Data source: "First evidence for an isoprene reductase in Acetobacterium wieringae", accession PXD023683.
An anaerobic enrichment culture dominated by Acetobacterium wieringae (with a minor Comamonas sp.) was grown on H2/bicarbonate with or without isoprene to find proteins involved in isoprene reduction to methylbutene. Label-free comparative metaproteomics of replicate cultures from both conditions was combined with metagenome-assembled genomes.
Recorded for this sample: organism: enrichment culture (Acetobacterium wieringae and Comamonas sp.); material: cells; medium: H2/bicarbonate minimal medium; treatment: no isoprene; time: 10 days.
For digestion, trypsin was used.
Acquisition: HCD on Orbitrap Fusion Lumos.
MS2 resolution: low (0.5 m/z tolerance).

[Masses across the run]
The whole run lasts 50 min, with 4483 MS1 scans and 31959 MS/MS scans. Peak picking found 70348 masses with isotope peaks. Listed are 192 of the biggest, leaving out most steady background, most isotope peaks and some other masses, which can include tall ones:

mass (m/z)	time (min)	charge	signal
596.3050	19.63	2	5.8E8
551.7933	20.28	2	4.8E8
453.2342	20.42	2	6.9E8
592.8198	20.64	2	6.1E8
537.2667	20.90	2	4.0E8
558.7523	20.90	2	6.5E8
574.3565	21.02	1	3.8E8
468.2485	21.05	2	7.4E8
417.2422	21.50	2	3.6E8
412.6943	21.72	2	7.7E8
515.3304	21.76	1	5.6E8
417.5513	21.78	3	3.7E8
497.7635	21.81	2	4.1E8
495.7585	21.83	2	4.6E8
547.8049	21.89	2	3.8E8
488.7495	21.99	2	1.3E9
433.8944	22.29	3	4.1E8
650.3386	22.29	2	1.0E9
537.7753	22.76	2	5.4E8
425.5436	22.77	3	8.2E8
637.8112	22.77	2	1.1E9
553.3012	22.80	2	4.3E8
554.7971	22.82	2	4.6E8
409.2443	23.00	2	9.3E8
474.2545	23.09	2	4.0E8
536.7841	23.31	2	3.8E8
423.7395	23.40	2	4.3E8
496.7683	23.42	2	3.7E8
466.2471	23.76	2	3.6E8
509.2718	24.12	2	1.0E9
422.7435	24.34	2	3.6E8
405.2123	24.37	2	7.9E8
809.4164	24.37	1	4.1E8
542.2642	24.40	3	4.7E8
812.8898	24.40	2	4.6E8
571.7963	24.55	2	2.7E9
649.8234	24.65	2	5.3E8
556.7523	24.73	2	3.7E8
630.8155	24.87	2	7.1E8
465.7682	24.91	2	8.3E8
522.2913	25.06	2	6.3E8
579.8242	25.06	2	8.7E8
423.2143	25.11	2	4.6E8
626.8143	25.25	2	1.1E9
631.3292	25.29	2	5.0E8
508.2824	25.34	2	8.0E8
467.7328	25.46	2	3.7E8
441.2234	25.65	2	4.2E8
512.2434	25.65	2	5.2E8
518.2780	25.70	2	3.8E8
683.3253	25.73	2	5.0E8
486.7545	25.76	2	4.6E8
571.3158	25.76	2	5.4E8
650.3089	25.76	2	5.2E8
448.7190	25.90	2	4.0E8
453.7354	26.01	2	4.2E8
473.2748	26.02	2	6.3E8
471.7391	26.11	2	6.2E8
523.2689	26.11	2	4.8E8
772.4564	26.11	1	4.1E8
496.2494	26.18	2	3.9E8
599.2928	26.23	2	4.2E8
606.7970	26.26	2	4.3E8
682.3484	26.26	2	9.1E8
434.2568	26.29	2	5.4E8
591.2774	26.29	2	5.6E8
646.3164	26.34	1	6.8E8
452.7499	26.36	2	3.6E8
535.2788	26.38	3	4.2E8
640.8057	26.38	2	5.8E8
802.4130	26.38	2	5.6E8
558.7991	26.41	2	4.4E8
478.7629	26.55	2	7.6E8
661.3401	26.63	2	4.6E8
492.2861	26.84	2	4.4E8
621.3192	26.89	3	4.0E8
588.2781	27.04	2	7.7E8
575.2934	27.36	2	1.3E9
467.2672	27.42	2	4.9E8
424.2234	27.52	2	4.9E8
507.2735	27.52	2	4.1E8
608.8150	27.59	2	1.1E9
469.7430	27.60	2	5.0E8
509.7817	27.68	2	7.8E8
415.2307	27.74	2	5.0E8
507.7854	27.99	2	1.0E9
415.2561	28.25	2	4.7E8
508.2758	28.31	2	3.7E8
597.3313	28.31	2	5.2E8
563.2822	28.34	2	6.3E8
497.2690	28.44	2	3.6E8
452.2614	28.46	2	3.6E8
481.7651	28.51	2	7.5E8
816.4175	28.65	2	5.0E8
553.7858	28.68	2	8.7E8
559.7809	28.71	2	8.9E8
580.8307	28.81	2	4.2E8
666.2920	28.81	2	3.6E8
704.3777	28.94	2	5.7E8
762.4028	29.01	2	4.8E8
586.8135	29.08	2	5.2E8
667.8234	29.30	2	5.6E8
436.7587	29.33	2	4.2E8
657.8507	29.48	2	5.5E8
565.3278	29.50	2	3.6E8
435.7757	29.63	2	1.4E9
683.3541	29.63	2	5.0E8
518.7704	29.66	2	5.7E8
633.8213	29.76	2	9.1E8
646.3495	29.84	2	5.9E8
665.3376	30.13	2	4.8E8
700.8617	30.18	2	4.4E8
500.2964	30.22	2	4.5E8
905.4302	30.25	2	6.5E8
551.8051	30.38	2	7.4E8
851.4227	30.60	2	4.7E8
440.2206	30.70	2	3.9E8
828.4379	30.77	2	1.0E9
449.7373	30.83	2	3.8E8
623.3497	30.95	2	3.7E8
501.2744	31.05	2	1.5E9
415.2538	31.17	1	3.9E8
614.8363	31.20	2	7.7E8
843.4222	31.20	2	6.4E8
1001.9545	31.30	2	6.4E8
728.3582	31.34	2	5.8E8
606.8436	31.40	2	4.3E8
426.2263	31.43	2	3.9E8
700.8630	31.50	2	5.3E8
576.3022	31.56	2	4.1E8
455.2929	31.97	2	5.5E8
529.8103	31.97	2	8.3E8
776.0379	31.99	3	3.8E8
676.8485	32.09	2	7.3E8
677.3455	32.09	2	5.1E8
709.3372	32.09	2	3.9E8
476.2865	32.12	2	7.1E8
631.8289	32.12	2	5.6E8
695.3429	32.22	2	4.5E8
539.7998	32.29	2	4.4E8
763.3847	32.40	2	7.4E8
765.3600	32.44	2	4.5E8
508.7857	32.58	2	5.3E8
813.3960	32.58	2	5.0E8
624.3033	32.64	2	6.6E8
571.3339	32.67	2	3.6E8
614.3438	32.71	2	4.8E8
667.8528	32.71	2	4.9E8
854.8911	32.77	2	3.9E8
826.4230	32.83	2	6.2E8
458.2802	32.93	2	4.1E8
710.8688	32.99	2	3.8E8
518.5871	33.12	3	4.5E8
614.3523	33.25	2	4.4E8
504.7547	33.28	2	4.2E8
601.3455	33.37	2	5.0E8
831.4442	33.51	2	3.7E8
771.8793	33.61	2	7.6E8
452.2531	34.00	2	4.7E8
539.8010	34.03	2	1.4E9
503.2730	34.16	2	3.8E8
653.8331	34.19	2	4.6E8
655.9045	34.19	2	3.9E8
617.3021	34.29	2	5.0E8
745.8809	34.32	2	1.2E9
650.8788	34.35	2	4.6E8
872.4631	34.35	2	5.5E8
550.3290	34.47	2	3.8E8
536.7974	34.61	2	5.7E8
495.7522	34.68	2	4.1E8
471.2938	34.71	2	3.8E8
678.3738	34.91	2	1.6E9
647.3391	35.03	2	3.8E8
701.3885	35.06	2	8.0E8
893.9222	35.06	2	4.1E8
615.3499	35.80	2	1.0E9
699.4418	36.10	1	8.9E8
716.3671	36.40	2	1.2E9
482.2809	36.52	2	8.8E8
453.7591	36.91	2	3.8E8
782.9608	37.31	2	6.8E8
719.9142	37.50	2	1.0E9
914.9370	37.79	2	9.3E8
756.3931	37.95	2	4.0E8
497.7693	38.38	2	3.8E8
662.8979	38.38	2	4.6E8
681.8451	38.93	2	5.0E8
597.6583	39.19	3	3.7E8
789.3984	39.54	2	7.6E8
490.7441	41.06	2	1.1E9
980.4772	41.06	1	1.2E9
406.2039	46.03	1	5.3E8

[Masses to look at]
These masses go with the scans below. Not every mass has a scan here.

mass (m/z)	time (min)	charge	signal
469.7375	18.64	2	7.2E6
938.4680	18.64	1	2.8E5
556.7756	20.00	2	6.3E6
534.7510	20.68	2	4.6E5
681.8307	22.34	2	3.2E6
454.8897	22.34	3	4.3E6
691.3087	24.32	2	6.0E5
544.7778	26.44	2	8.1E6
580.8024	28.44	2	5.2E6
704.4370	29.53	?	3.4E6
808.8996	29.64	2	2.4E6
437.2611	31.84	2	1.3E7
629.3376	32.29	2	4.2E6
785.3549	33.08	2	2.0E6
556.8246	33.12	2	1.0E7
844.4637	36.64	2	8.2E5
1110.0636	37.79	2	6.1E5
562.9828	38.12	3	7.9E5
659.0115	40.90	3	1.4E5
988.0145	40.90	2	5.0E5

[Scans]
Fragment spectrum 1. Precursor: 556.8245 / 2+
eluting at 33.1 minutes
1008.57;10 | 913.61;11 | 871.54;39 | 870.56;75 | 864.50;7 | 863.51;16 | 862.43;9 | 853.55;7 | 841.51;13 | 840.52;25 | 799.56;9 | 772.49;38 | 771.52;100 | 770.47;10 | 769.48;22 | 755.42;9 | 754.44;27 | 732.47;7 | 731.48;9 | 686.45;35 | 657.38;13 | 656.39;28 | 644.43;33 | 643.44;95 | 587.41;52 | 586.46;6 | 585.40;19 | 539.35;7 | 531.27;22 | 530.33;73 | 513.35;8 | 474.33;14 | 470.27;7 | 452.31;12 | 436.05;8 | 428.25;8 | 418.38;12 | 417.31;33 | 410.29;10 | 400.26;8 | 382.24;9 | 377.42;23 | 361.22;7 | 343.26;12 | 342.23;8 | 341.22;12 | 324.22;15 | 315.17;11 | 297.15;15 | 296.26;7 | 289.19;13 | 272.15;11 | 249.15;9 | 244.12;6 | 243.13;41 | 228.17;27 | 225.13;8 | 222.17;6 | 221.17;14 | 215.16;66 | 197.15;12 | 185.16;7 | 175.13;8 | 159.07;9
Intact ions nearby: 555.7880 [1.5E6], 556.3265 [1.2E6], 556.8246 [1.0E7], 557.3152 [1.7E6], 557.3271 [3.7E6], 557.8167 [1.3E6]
Plausible peptides:
* EIVQLLQNR (prob. 99%)
Matched peaks: 175.13 [y1], 215.16 [a2], 225.13 [b2-H2O], 243.13 [b2], 272.15 [y2-NH3], 289.19 [y2], 324.22 [b3-H2O], 342.23 [b3], 400.26 [y3-NH3], 417.31 [y3], 418.38 [y3+i], 436.05 [y7²⁺], 452.31 [b4-H2O], 470.27 [b4], 513.35 [y4-NH3], 530.33 [y4], 531.27 [y4+i], 643.44 [y5], 644.43 [y5+i], 754.44 [y6-NH3], 755.42 [y6-NH3+i], 771.52 [y6], 772.49 [y6+i], 853.55 [y7-NH3], 870.56 [y7], 871.54 [y7+i]

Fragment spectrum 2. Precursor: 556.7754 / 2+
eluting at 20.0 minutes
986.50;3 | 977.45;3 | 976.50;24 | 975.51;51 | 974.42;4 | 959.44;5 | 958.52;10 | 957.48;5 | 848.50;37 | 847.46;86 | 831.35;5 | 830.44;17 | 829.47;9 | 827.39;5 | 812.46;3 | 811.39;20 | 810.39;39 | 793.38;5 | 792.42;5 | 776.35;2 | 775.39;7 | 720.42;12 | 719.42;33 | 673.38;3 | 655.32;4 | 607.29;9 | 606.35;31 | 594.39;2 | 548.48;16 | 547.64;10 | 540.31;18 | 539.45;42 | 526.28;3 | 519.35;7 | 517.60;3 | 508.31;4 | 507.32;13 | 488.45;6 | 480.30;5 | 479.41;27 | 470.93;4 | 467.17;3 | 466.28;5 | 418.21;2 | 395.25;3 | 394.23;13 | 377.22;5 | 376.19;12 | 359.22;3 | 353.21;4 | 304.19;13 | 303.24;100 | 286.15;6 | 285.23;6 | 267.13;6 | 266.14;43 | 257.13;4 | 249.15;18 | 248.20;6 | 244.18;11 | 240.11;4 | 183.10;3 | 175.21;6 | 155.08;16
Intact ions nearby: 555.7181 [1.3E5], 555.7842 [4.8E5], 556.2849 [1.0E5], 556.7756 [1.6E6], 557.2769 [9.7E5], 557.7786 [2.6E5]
Plausible peptides:
* HQQISTDQR (prob. 99%)
Matched peaks: 175.21 [y1], 248.20 [b2-H2O], 249.15 [b2-NH3], 266.14 [b2], 285.23 [y2-H2O], 286.15 [y2-NH3], 303.24 [y2], 376.19 [b3-H2O], 394.23 [b3], 395.25 [b3+i], 418.21 [y3], 479.41 [y8-H2O²⁺ or a4], 488.45 [y8²⁺], 507.32 [b4], 508.31 [b4+i], 519.35 [y4], 547.64 [p-H2O²⁺], 594.39 [b5], 606.35 [y5], 607.29 [y5+i], 719.42 [y6], 720.42 [y6+i], 792.42 [b7-H2O], 810.39 [b7], 811.39 [b7+i], 829.47 [y7-H2O], 830.44 [y7-NH3], 831.35 [y7-NH3+i], 847.46 [y7], 848.50 [y7+i], 957.48 [y8-H2O], 958.52 [y8-NH3], 959.44 [y8-NH3+i], 975.51 [y8], 976.50 [y8+i]

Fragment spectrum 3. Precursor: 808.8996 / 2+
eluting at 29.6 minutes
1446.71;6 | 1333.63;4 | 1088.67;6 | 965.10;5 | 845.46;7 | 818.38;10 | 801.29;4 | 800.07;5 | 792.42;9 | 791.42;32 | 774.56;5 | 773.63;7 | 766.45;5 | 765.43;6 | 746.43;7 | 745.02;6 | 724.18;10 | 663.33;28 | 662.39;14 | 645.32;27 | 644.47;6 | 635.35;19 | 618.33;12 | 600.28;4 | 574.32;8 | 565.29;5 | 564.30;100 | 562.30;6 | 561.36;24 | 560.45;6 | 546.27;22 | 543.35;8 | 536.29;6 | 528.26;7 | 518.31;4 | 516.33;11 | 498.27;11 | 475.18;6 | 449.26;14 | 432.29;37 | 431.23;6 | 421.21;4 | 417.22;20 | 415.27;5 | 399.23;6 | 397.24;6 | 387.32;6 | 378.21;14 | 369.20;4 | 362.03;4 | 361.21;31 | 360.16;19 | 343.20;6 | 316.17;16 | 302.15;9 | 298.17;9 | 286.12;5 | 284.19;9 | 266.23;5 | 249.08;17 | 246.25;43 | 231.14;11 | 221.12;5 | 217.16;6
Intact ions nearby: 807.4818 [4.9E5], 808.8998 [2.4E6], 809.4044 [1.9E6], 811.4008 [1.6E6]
Plausible peptides:
* AVGDDADKVADYLHK (prob. 90%)
Matched peaks: 266.23 [y2-H2O], 284.19 [y2], 343.20 [b4], 397.24 [y3], 543.35 [y4-NH3], 560.45 [y4], 644.47 [b7], 724.18 [y13²⁺], 746.43 [y6], 773.63 [y14²⁺], 800.07 [p-H2O²⁺], 845.46 [y7], 1088.67 [y9], 1333.63 [b13], 1446.71 [y13]

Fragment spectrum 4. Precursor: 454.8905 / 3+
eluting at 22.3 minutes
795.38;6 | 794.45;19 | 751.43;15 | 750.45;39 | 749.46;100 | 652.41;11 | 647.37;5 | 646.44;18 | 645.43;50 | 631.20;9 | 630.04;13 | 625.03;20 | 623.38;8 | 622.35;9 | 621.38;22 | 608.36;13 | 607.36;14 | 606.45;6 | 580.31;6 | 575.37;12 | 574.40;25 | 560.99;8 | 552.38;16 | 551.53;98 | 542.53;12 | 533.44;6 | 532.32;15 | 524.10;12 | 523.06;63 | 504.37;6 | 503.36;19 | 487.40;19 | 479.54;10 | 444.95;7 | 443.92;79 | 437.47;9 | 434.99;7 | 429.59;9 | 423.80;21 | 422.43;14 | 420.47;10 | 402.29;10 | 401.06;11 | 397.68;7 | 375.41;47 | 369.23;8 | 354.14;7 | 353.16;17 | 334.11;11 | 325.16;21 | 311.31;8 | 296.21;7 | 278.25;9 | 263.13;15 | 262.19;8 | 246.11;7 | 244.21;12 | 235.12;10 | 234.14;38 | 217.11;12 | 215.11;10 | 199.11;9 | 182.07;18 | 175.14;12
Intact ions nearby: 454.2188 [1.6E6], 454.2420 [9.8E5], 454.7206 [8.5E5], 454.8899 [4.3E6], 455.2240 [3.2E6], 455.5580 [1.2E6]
Plausible peptides:
* NFGSAHPEGYRK (prob. 99%)
Matched peaks: 234.14 [a2], 296.21 [y7³⁺], 375.41 [y6²⁺], 443.92 [y7²⁺], 479.54 [y8²⁺], 523.06 [y9²⁺ or y4], 551.53 [y10²⁺], 625.03 [y11²⁺], 652.41 [y5], 749.46 [y6], 750.45 [y6+i]

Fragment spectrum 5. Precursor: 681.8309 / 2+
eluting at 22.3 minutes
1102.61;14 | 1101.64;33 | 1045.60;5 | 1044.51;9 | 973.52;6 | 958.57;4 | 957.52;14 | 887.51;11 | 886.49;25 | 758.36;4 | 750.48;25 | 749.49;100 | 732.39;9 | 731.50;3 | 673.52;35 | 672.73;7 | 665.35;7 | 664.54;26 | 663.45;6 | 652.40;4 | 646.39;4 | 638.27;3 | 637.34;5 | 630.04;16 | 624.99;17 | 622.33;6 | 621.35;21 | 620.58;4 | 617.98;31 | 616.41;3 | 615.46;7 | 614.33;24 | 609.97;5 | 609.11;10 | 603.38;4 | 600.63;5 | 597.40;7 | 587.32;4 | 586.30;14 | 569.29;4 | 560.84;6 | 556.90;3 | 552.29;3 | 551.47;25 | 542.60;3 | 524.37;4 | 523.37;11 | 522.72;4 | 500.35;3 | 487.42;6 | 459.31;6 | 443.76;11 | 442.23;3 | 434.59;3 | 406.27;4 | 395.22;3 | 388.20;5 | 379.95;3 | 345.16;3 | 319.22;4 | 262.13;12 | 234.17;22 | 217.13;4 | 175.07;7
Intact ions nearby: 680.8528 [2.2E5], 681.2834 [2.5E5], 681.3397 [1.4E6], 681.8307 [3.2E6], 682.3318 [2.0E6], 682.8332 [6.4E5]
The same neutral mass as scan 4, in a different charge state and at about the same time. Shared peaks include scan 4's y5, y6, y7²⁺, y10²⁺ and y11²⁺.
Plausible peptides:
* NFGSAHPEGYRK (prob. 99%)
Matched peaks: 234.17 [a2], 262.13 [b2], 319.22 [b3], 388.20 [b4-H2O], 406.27 [b4], 443.76 [y7²⁺], 459.31 [b5-H2O], 523.37 [y4], 524.37 [y4+i], 551.47 [y10²⁺], 586.30 [a6], 609.11 [b11²⁺], 614.33 [b6], 615.46 [b6+i], 624.99 [y11²⁺], 652.40 [y5], 731.50 [y6-H2O], 732.39 [y6-NH3], 749.49 [y6], 750.48 [y6+i], 886.49 [y7], 887.51 [y7+i], 957.52 [y8], 958.57 [y8+i], 1044.51 [y9], 1045.60 [y9+i], 1101.64 [y10], 1102.61 [y10+i]

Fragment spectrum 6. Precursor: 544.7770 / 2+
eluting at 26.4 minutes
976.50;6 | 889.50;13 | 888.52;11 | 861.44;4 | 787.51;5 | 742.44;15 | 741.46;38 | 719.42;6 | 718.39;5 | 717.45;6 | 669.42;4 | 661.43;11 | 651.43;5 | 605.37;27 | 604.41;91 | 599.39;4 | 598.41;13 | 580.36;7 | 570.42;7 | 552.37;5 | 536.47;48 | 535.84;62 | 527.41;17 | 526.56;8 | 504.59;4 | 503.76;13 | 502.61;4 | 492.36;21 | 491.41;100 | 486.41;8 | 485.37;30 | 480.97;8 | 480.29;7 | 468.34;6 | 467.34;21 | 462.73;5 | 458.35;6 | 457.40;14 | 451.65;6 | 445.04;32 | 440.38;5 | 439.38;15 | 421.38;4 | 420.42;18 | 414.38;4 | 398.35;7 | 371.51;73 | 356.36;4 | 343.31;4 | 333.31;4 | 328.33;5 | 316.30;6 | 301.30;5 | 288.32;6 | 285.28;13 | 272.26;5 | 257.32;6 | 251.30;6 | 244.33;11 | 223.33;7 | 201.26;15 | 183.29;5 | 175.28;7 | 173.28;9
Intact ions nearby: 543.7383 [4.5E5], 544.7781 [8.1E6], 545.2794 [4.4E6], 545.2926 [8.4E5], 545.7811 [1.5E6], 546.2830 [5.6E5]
Plausible peptides:
* EAFHIASTGR (prob. 99%)
Matched peaks: 173.28 [a2], 175.28 [y1], 183.29 [b2-H2O], 201.26 [b2], 316.30 [y3-NH3], 333.31 [y3], 371.51 [y7²⁺], 420.42 [y4], 421.38 [y4+i], 445.04 [y8²⁺], 457.40 [a4], 467.34 [b4-H2O], 468.34 [b4-H2O+i], 485.37 [b4], 486.41 [b4+i], 491.41 [y5], 492.36 [y5+i], 535.84 [p-H2O²⁺], 570.42 [a5], 580.36 [b5-H2O], 598.41 [b5], 599.39 [b5+i], 604.41 [y6], 605.37 [y6+i], 651.43 [b6-H2O], 669.42 [b6], 741.46 [y7], 742.44 [y7+i], 888.52 [y8]

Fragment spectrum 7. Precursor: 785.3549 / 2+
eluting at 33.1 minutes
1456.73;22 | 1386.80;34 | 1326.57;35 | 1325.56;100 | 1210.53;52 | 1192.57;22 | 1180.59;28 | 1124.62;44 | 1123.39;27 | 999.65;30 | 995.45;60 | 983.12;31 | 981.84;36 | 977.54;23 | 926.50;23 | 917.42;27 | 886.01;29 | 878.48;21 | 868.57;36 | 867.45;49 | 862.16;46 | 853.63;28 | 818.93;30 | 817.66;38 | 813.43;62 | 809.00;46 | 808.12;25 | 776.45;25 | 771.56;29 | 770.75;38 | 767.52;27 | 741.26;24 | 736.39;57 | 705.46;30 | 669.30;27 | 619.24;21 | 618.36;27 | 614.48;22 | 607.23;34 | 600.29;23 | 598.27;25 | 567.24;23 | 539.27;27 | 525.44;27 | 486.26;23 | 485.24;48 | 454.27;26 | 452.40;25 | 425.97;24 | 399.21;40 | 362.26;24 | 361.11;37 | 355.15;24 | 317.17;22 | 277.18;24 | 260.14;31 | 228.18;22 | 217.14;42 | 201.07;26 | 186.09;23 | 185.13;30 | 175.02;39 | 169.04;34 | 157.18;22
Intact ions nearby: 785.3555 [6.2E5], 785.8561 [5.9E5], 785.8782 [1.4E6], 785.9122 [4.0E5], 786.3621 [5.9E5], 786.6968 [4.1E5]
Plausible peptides:
* LMDSGAQMEFVADR (prob. 99%)
Matched peaks: 157.18 [y1-H2O], 175.02 [y1], 217.14 [a2], 361.11 [y3], 607.23 [y5], 736.39 [y6], 776.45 [p-H2O²⁺], 867.45 [y7], 995.45 [y8], 1123.39 [y10], 1192.57 [y11-H2O or b11-NH3], 1210.53 [y11], 1325.56 [y12], 1326.57 [y12+i], 1456.73 [y13]

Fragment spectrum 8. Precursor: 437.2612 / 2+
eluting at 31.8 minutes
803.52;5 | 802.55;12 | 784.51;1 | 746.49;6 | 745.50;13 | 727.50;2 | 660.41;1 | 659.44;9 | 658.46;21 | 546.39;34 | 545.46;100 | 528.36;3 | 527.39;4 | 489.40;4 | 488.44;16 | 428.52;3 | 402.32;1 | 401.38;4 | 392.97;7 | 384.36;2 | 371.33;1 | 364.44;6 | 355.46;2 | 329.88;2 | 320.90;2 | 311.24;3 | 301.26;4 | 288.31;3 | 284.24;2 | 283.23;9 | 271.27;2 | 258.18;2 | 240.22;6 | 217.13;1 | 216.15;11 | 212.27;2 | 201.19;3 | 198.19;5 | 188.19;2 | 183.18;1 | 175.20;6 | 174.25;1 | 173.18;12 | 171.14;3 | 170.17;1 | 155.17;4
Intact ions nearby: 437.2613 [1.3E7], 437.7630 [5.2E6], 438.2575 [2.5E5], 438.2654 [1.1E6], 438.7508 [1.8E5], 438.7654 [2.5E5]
Plausible peptides:
* AGSLGSLIR (prob. 99%)
Matched peaks: 175.20 [y1], 198.19 [b3-H2O], 216.15 [b3], 271.27 [y2-NH3], 288.31 [y2], 301.26 [a4], 311.24 [b4-H2O], 401.38 [y3], 402.32 [y3+i], 428.52 [p-H2O²⁺], 488.44 [y4], 489.40 [y4+i], 527.39 [y5-H2O], 545.46 [y5], 546.39 [y5+i], 658.46 [y6], 659.44 [y6+i], 745.50 [y7], 746.49 [y7+i], 802.55 [y8], 803.52 [y8+i]

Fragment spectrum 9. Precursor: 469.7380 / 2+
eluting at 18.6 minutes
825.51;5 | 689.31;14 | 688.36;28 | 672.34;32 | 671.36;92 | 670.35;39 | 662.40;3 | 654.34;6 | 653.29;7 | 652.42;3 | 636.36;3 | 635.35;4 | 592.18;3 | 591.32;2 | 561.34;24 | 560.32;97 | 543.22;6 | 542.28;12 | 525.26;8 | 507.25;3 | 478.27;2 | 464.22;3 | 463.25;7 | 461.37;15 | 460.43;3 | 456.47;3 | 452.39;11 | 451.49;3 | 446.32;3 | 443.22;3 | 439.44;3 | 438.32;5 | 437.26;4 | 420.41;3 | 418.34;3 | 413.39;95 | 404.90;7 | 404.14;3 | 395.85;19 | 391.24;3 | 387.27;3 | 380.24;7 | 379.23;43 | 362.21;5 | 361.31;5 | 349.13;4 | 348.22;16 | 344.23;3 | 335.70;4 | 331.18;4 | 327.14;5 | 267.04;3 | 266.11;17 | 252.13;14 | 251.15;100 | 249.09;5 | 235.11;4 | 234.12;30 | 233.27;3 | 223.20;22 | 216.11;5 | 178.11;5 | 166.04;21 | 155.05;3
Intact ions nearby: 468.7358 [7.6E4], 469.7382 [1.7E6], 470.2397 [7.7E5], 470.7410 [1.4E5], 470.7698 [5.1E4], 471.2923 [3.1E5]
Plausible peptides:
* LHQPDNSK (prob. 99%)
Matched peaks: 223.20 [a2], 234.12 [y2], 251.15 [b2], 331.18 [y3-NH3], 348.22 [y3], 361.31 [b3-H2O], 379.23 [b3], 380.24 [b3+i], 413.39 [y7²⁺], 463.25 [y4], 464.22 [y4+i], 542.28 [y5-H2O], 560.32 [y5], 561.34 [y5+i], 591.32 [b5], 671.36 [y6-NH3], 672.34 [y6-NH3+i], 688.36 [y6], 689.31 [y6+i]

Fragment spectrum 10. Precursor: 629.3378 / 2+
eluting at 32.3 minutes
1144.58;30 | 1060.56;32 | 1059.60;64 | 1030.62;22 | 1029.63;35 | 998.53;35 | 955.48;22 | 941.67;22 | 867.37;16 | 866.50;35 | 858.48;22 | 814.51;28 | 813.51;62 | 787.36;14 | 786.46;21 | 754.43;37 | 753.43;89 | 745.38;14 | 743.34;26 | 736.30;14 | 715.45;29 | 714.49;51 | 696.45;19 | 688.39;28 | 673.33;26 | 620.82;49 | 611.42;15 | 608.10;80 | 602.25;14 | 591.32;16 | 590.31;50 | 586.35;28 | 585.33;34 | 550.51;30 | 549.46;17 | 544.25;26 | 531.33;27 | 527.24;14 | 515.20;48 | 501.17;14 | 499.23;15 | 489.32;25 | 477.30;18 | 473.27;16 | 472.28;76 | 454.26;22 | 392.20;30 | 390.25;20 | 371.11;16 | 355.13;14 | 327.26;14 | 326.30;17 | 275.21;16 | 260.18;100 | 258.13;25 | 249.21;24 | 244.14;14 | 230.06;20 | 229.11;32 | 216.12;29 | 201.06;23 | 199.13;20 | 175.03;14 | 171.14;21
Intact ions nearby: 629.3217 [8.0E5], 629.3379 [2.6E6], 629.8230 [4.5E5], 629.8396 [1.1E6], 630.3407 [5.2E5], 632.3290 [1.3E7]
Plausible peptides:
* [+43.0058]-DASKVEIPDIK (prob. 80%)
Matched peaks: 230.06 [b2], 260.18 [y2], 454.26 [y4-H2O], 472.28 [y4], 473.27 [y4+i], 515.20 [y9²⁺], 527.24 [b5-NH3], 544.25 [b5], 550.51 [y10²⁺], 585.33 [y5], 620.82 [p-H2O²⁺], 673.33 [b6], 696.45 [y6-H2O], 714.49 [y6], 715.45 [y6+i], 786.46 [b7], 787.36 [b7+i], 813.51 [y7], 814.51 [y7+i], 941.67 [y8], 998.53 [b9]

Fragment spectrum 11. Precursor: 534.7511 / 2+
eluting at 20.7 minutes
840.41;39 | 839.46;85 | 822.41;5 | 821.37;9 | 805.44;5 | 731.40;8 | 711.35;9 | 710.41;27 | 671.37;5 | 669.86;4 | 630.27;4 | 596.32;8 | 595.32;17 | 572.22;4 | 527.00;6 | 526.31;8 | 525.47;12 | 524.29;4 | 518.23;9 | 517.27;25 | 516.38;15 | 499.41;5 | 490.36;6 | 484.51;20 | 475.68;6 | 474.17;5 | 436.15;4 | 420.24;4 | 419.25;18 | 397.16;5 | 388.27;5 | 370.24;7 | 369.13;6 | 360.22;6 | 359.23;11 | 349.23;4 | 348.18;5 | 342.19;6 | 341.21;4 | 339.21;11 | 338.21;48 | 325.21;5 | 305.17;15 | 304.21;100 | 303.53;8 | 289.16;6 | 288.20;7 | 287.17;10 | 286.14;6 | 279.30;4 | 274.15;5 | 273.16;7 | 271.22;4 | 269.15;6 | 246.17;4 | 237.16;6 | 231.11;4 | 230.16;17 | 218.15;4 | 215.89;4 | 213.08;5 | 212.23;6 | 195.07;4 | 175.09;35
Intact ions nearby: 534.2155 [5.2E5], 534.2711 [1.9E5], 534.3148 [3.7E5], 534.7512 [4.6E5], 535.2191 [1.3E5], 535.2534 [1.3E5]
Plausible peptides:
* TKEDAADYR (prob. 99%)
Matched peaks: 175.09 [y1], 212.23 [b2-H2O], 230.16 [b2], 338.21 [y2], 341.21 [b3-H2O], 342.19 [b3-NH3], 359.23 [b3], 474.17 [b4], 484.51 [y8²⁺], 517.27 [a5], 524.29 [y4], 595.32 [y5], 596.32 [y5+i], 710.41 [y6], 711.35 [y6+i], 731.40 [b7], 821.37 [y7-H2O], 839.46 [y7], 840.41 [y7+i]

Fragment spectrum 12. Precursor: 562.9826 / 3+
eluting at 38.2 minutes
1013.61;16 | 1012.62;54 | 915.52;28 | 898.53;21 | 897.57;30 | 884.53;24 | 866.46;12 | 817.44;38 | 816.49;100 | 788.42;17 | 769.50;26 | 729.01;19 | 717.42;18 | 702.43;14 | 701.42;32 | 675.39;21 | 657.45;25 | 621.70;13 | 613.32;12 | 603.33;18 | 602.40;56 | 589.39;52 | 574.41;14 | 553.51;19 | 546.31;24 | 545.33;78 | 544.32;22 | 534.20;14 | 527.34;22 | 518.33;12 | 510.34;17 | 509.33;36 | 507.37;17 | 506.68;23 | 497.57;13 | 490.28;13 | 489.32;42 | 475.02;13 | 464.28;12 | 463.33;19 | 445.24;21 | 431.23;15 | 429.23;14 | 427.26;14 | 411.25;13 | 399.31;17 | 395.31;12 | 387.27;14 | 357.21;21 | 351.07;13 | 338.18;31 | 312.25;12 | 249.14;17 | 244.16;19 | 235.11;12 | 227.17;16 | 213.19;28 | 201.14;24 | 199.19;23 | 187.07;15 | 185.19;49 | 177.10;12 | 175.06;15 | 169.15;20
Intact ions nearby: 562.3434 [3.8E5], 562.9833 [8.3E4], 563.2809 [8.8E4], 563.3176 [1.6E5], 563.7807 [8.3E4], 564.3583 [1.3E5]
Plausible peptides:
* VLLTM[+15.9949]TPVDVINEVK (prob. 99%)
Matched peaks: 185.19 [a2], 213.19 [b2], 338.18 [b6²⁺], 357.21 [y3-H2O], 399.31 [a4], 427.26 [b4 or b8-H2O²⁺], 489.32 [y4], 490.28 [y4+i], 574.41 [b5], 602.40 [y5], 603.33 [y5+i], 675.39 [b6], 701.42 [y6], 702.43 [y6+i], 816.49 [y7], 817.44 [y7+i], 915.52 [y8], 1012.62 [y9], 1013.61 [y9+i]

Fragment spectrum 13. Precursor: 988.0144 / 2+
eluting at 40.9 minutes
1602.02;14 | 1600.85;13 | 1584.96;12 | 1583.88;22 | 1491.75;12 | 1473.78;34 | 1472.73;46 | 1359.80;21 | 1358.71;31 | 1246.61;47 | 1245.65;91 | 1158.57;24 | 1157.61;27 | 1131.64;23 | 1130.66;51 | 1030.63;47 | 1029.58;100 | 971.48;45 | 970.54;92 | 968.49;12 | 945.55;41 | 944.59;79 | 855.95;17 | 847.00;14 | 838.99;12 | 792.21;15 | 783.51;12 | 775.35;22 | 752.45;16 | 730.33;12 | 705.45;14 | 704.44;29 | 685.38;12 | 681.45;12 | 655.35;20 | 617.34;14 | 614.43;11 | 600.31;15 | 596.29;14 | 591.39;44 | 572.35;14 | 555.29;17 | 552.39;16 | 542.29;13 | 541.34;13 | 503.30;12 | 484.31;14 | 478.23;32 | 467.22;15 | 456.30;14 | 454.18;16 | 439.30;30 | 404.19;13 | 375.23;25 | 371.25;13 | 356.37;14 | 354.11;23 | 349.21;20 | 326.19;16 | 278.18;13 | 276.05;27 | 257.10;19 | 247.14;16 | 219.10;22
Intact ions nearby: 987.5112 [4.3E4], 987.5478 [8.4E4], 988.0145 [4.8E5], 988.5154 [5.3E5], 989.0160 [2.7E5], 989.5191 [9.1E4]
Plausible peptides:
* VFQQNLDTPEVIIEAMK (prob. 99%)
Matched peaks: 219.10 [a2], 247.14 [b2], 278.18 [y2], 349.21 [y3], 375.23 [b3], 478.23 [y4], 503.30 [b4], 591.39 [y5], 600.31 [b5-NH3], 617.34 [b5], 704.44 [y6], 705.45 [y6+i], 730.33 [b6], 1029.58 [y9], 1030.63 [y9+i], 1130.66 [y10], 1131.64 [y10+i], 1245.65 [y11], 1246.61 [y11+i], 1358.71 [y12], 1359.80 [y12+i], 1472.73 [y13], 1473.78 [y13+i], 1600.85 [y14], 1602.02 [y14+i]

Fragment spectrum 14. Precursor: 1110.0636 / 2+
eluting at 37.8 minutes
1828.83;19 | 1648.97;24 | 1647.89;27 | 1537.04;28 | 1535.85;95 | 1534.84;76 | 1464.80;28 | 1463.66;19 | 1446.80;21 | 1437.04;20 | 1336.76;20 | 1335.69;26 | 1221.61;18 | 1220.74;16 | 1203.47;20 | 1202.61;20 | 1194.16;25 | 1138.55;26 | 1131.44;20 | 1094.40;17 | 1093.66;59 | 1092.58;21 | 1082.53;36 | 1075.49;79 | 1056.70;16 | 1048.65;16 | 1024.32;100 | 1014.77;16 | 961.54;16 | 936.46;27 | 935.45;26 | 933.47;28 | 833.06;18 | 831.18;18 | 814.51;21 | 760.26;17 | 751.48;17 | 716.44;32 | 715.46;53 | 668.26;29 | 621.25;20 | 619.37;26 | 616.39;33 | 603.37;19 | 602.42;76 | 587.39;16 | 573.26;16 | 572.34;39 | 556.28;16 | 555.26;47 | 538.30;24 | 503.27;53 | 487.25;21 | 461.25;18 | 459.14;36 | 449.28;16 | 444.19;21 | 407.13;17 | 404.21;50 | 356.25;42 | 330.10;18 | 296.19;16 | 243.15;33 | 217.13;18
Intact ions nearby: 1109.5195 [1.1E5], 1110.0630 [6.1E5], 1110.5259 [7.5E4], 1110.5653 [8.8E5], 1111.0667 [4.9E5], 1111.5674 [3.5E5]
Plausible peptides:
* SEINQIAQDGDYAVIVVGAEK (prob. 99%)
Matched peaks: 217.13 [b2], 330.10 [b3], 404.21 [y4], 444.19 [b4], 503.27 [y5], 555.26 [b5-NH3], 556.28 [b5-NH3+i], 572.34 [b5], 573.26 [b5+i], 602.42 [y6], 603.37 [y6+i], 668.26 [b6-NH3], 715.46 [y7], 716.44 [y7+i], 814.51 [y8], 1048.65 [y10], 1202.61 [y12-H2O], 1220.74 [y12], 1335.69 [y13], 1336.76 [y13+i], 1446.80 [y14-NH3], 1463.66 [y14], 1534.84 [y15], 1647.89 [y16], 1648.97 [y16+i]

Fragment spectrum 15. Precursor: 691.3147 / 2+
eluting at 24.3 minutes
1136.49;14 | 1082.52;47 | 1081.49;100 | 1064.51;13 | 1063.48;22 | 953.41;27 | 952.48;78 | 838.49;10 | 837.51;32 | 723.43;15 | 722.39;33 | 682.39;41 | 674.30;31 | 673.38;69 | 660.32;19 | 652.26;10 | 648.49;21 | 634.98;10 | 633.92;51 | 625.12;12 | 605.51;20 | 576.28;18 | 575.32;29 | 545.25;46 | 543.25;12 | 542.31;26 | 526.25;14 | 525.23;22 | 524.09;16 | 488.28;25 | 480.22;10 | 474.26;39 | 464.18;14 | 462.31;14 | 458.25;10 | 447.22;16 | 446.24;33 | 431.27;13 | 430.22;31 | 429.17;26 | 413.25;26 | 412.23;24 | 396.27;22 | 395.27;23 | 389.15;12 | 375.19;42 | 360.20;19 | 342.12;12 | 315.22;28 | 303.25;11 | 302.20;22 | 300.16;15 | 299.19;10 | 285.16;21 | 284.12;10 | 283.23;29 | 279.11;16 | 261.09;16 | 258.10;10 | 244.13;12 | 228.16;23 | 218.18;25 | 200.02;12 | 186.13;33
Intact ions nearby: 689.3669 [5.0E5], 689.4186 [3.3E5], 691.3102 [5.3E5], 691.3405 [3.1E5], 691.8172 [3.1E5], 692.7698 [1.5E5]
Plausible peptides:
* DGKEDDFSGAGGVK (prob. 99%)
Matched peaks: 228.16 [y2-H2O], 283.23 [b3-H2O], 285.16 [y3-H2O], 303.25 [y3], 360.20 [y4], 412.23 [b4-H2O], 413.25 [y5-H2O or b4-NH3], 430.22 [b4], 431.27 [y5], 488.28 [y6], 545.25 [b5], 575.32 [y7], 605.51 [y12²⁺], 633.92 [y13²⁺], 660.32 [b6], 682.39 [p-H2O²⁺], 722.39 [y8], 723.43 [y8+i], 837.51 [y9], 838.49 [y9+i], 952.48 [y10], 953.41 [y10+i], 1063.48 [y11-H2O], 1081.49 [y11], 1082.52 [y11+i], 1136.49 [b12]

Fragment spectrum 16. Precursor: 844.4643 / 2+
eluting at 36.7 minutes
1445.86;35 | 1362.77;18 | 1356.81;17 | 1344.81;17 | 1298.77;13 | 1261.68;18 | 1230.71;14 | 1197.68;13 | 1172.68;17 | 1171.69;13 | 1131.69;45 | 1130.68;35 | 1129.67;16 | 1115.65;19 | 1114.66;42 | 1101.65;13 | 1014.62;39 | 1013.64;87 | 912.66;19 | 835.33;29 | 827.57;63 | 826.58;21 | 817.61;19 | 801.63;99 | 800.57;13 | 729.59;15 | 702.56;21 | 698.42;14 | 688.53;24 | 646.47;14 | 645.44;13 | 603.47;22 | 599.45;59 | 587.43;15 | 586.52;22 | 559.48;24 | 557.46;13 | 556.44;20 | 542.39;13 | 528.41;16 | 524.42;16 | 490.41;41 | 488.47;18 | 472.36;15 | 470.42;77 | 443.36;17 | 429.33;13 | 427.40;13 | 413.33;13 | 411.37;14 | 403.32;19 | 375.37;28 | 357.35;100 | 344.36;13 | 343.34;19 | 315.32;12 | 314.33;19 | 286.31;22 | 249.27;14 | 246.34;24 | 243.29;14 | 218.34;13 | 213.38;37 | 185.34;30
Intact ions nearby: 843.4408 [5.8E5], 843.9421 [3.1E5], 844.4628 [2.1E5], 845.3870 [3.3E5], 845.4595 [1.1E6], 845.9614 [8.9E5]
Plausible peptides:
* VLLTM[+15.9949]TPVDVIN[+0.9840]EVK (prob. 99%)
Matched peaks: 185.34 [a2], 213.38 [b2], 246.34 [y2], 357.35 [y3-H2O], 375.37 [y3], 427.40 [b4], 472.36 [y4-H2O], 490.41 [y4], 556.44 [b5-H2O], 586.52 [y5-NH3], 603.47 [y5], 702.56 [y6], 800.57 [y7-NH3], 817.61 [y7], 1013.64 [y9], 1014.62 [y9+i], 1114.66 [y10], 1115.65 [y10+i], 1261.68 [y11], 1344.81 [y12-H2O], 1362.77 [y12]

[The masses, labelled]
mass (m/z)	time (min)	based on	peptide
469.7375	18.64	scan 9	LHQPDNSK
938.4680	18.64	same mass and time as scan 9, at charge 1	LHQPDNSK
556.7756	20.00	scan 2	HQQISTDQR
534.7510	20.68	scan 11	TKEDAADYR
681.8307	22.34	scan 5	NFGSAHPEGYRK
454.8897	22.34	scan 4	NFGSAHPEGYRK
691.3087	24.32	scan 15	DGKEDDFSGAGGVK
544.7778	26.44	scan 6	EAFHIASTGR
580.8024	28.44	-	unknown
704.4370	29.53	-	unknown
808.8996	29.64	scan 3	AVGDDADKVADYLHK
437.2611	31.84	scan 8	AGSLGSLIR
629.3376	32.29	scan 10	[+43.0058]-DASKVEIPDIK (uncertain)
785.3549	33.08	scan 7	LMDSGAQMEFVADR
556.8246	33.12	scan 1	EIVQLLQNR
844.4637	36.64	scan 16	VLLTM[+15.9949]TPVDVIN[+0.9840]EVK
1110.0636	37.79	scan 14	SEINQIAQDGDYAVIVVGAEK
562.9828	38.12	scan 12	VLLTM[+15.9949]TPVDVINEVK
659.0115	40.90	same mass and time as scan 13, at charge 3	VFQQNLDTPEVIIEAMK
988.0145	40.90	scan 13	VFQQNLDTPEVIIEAMK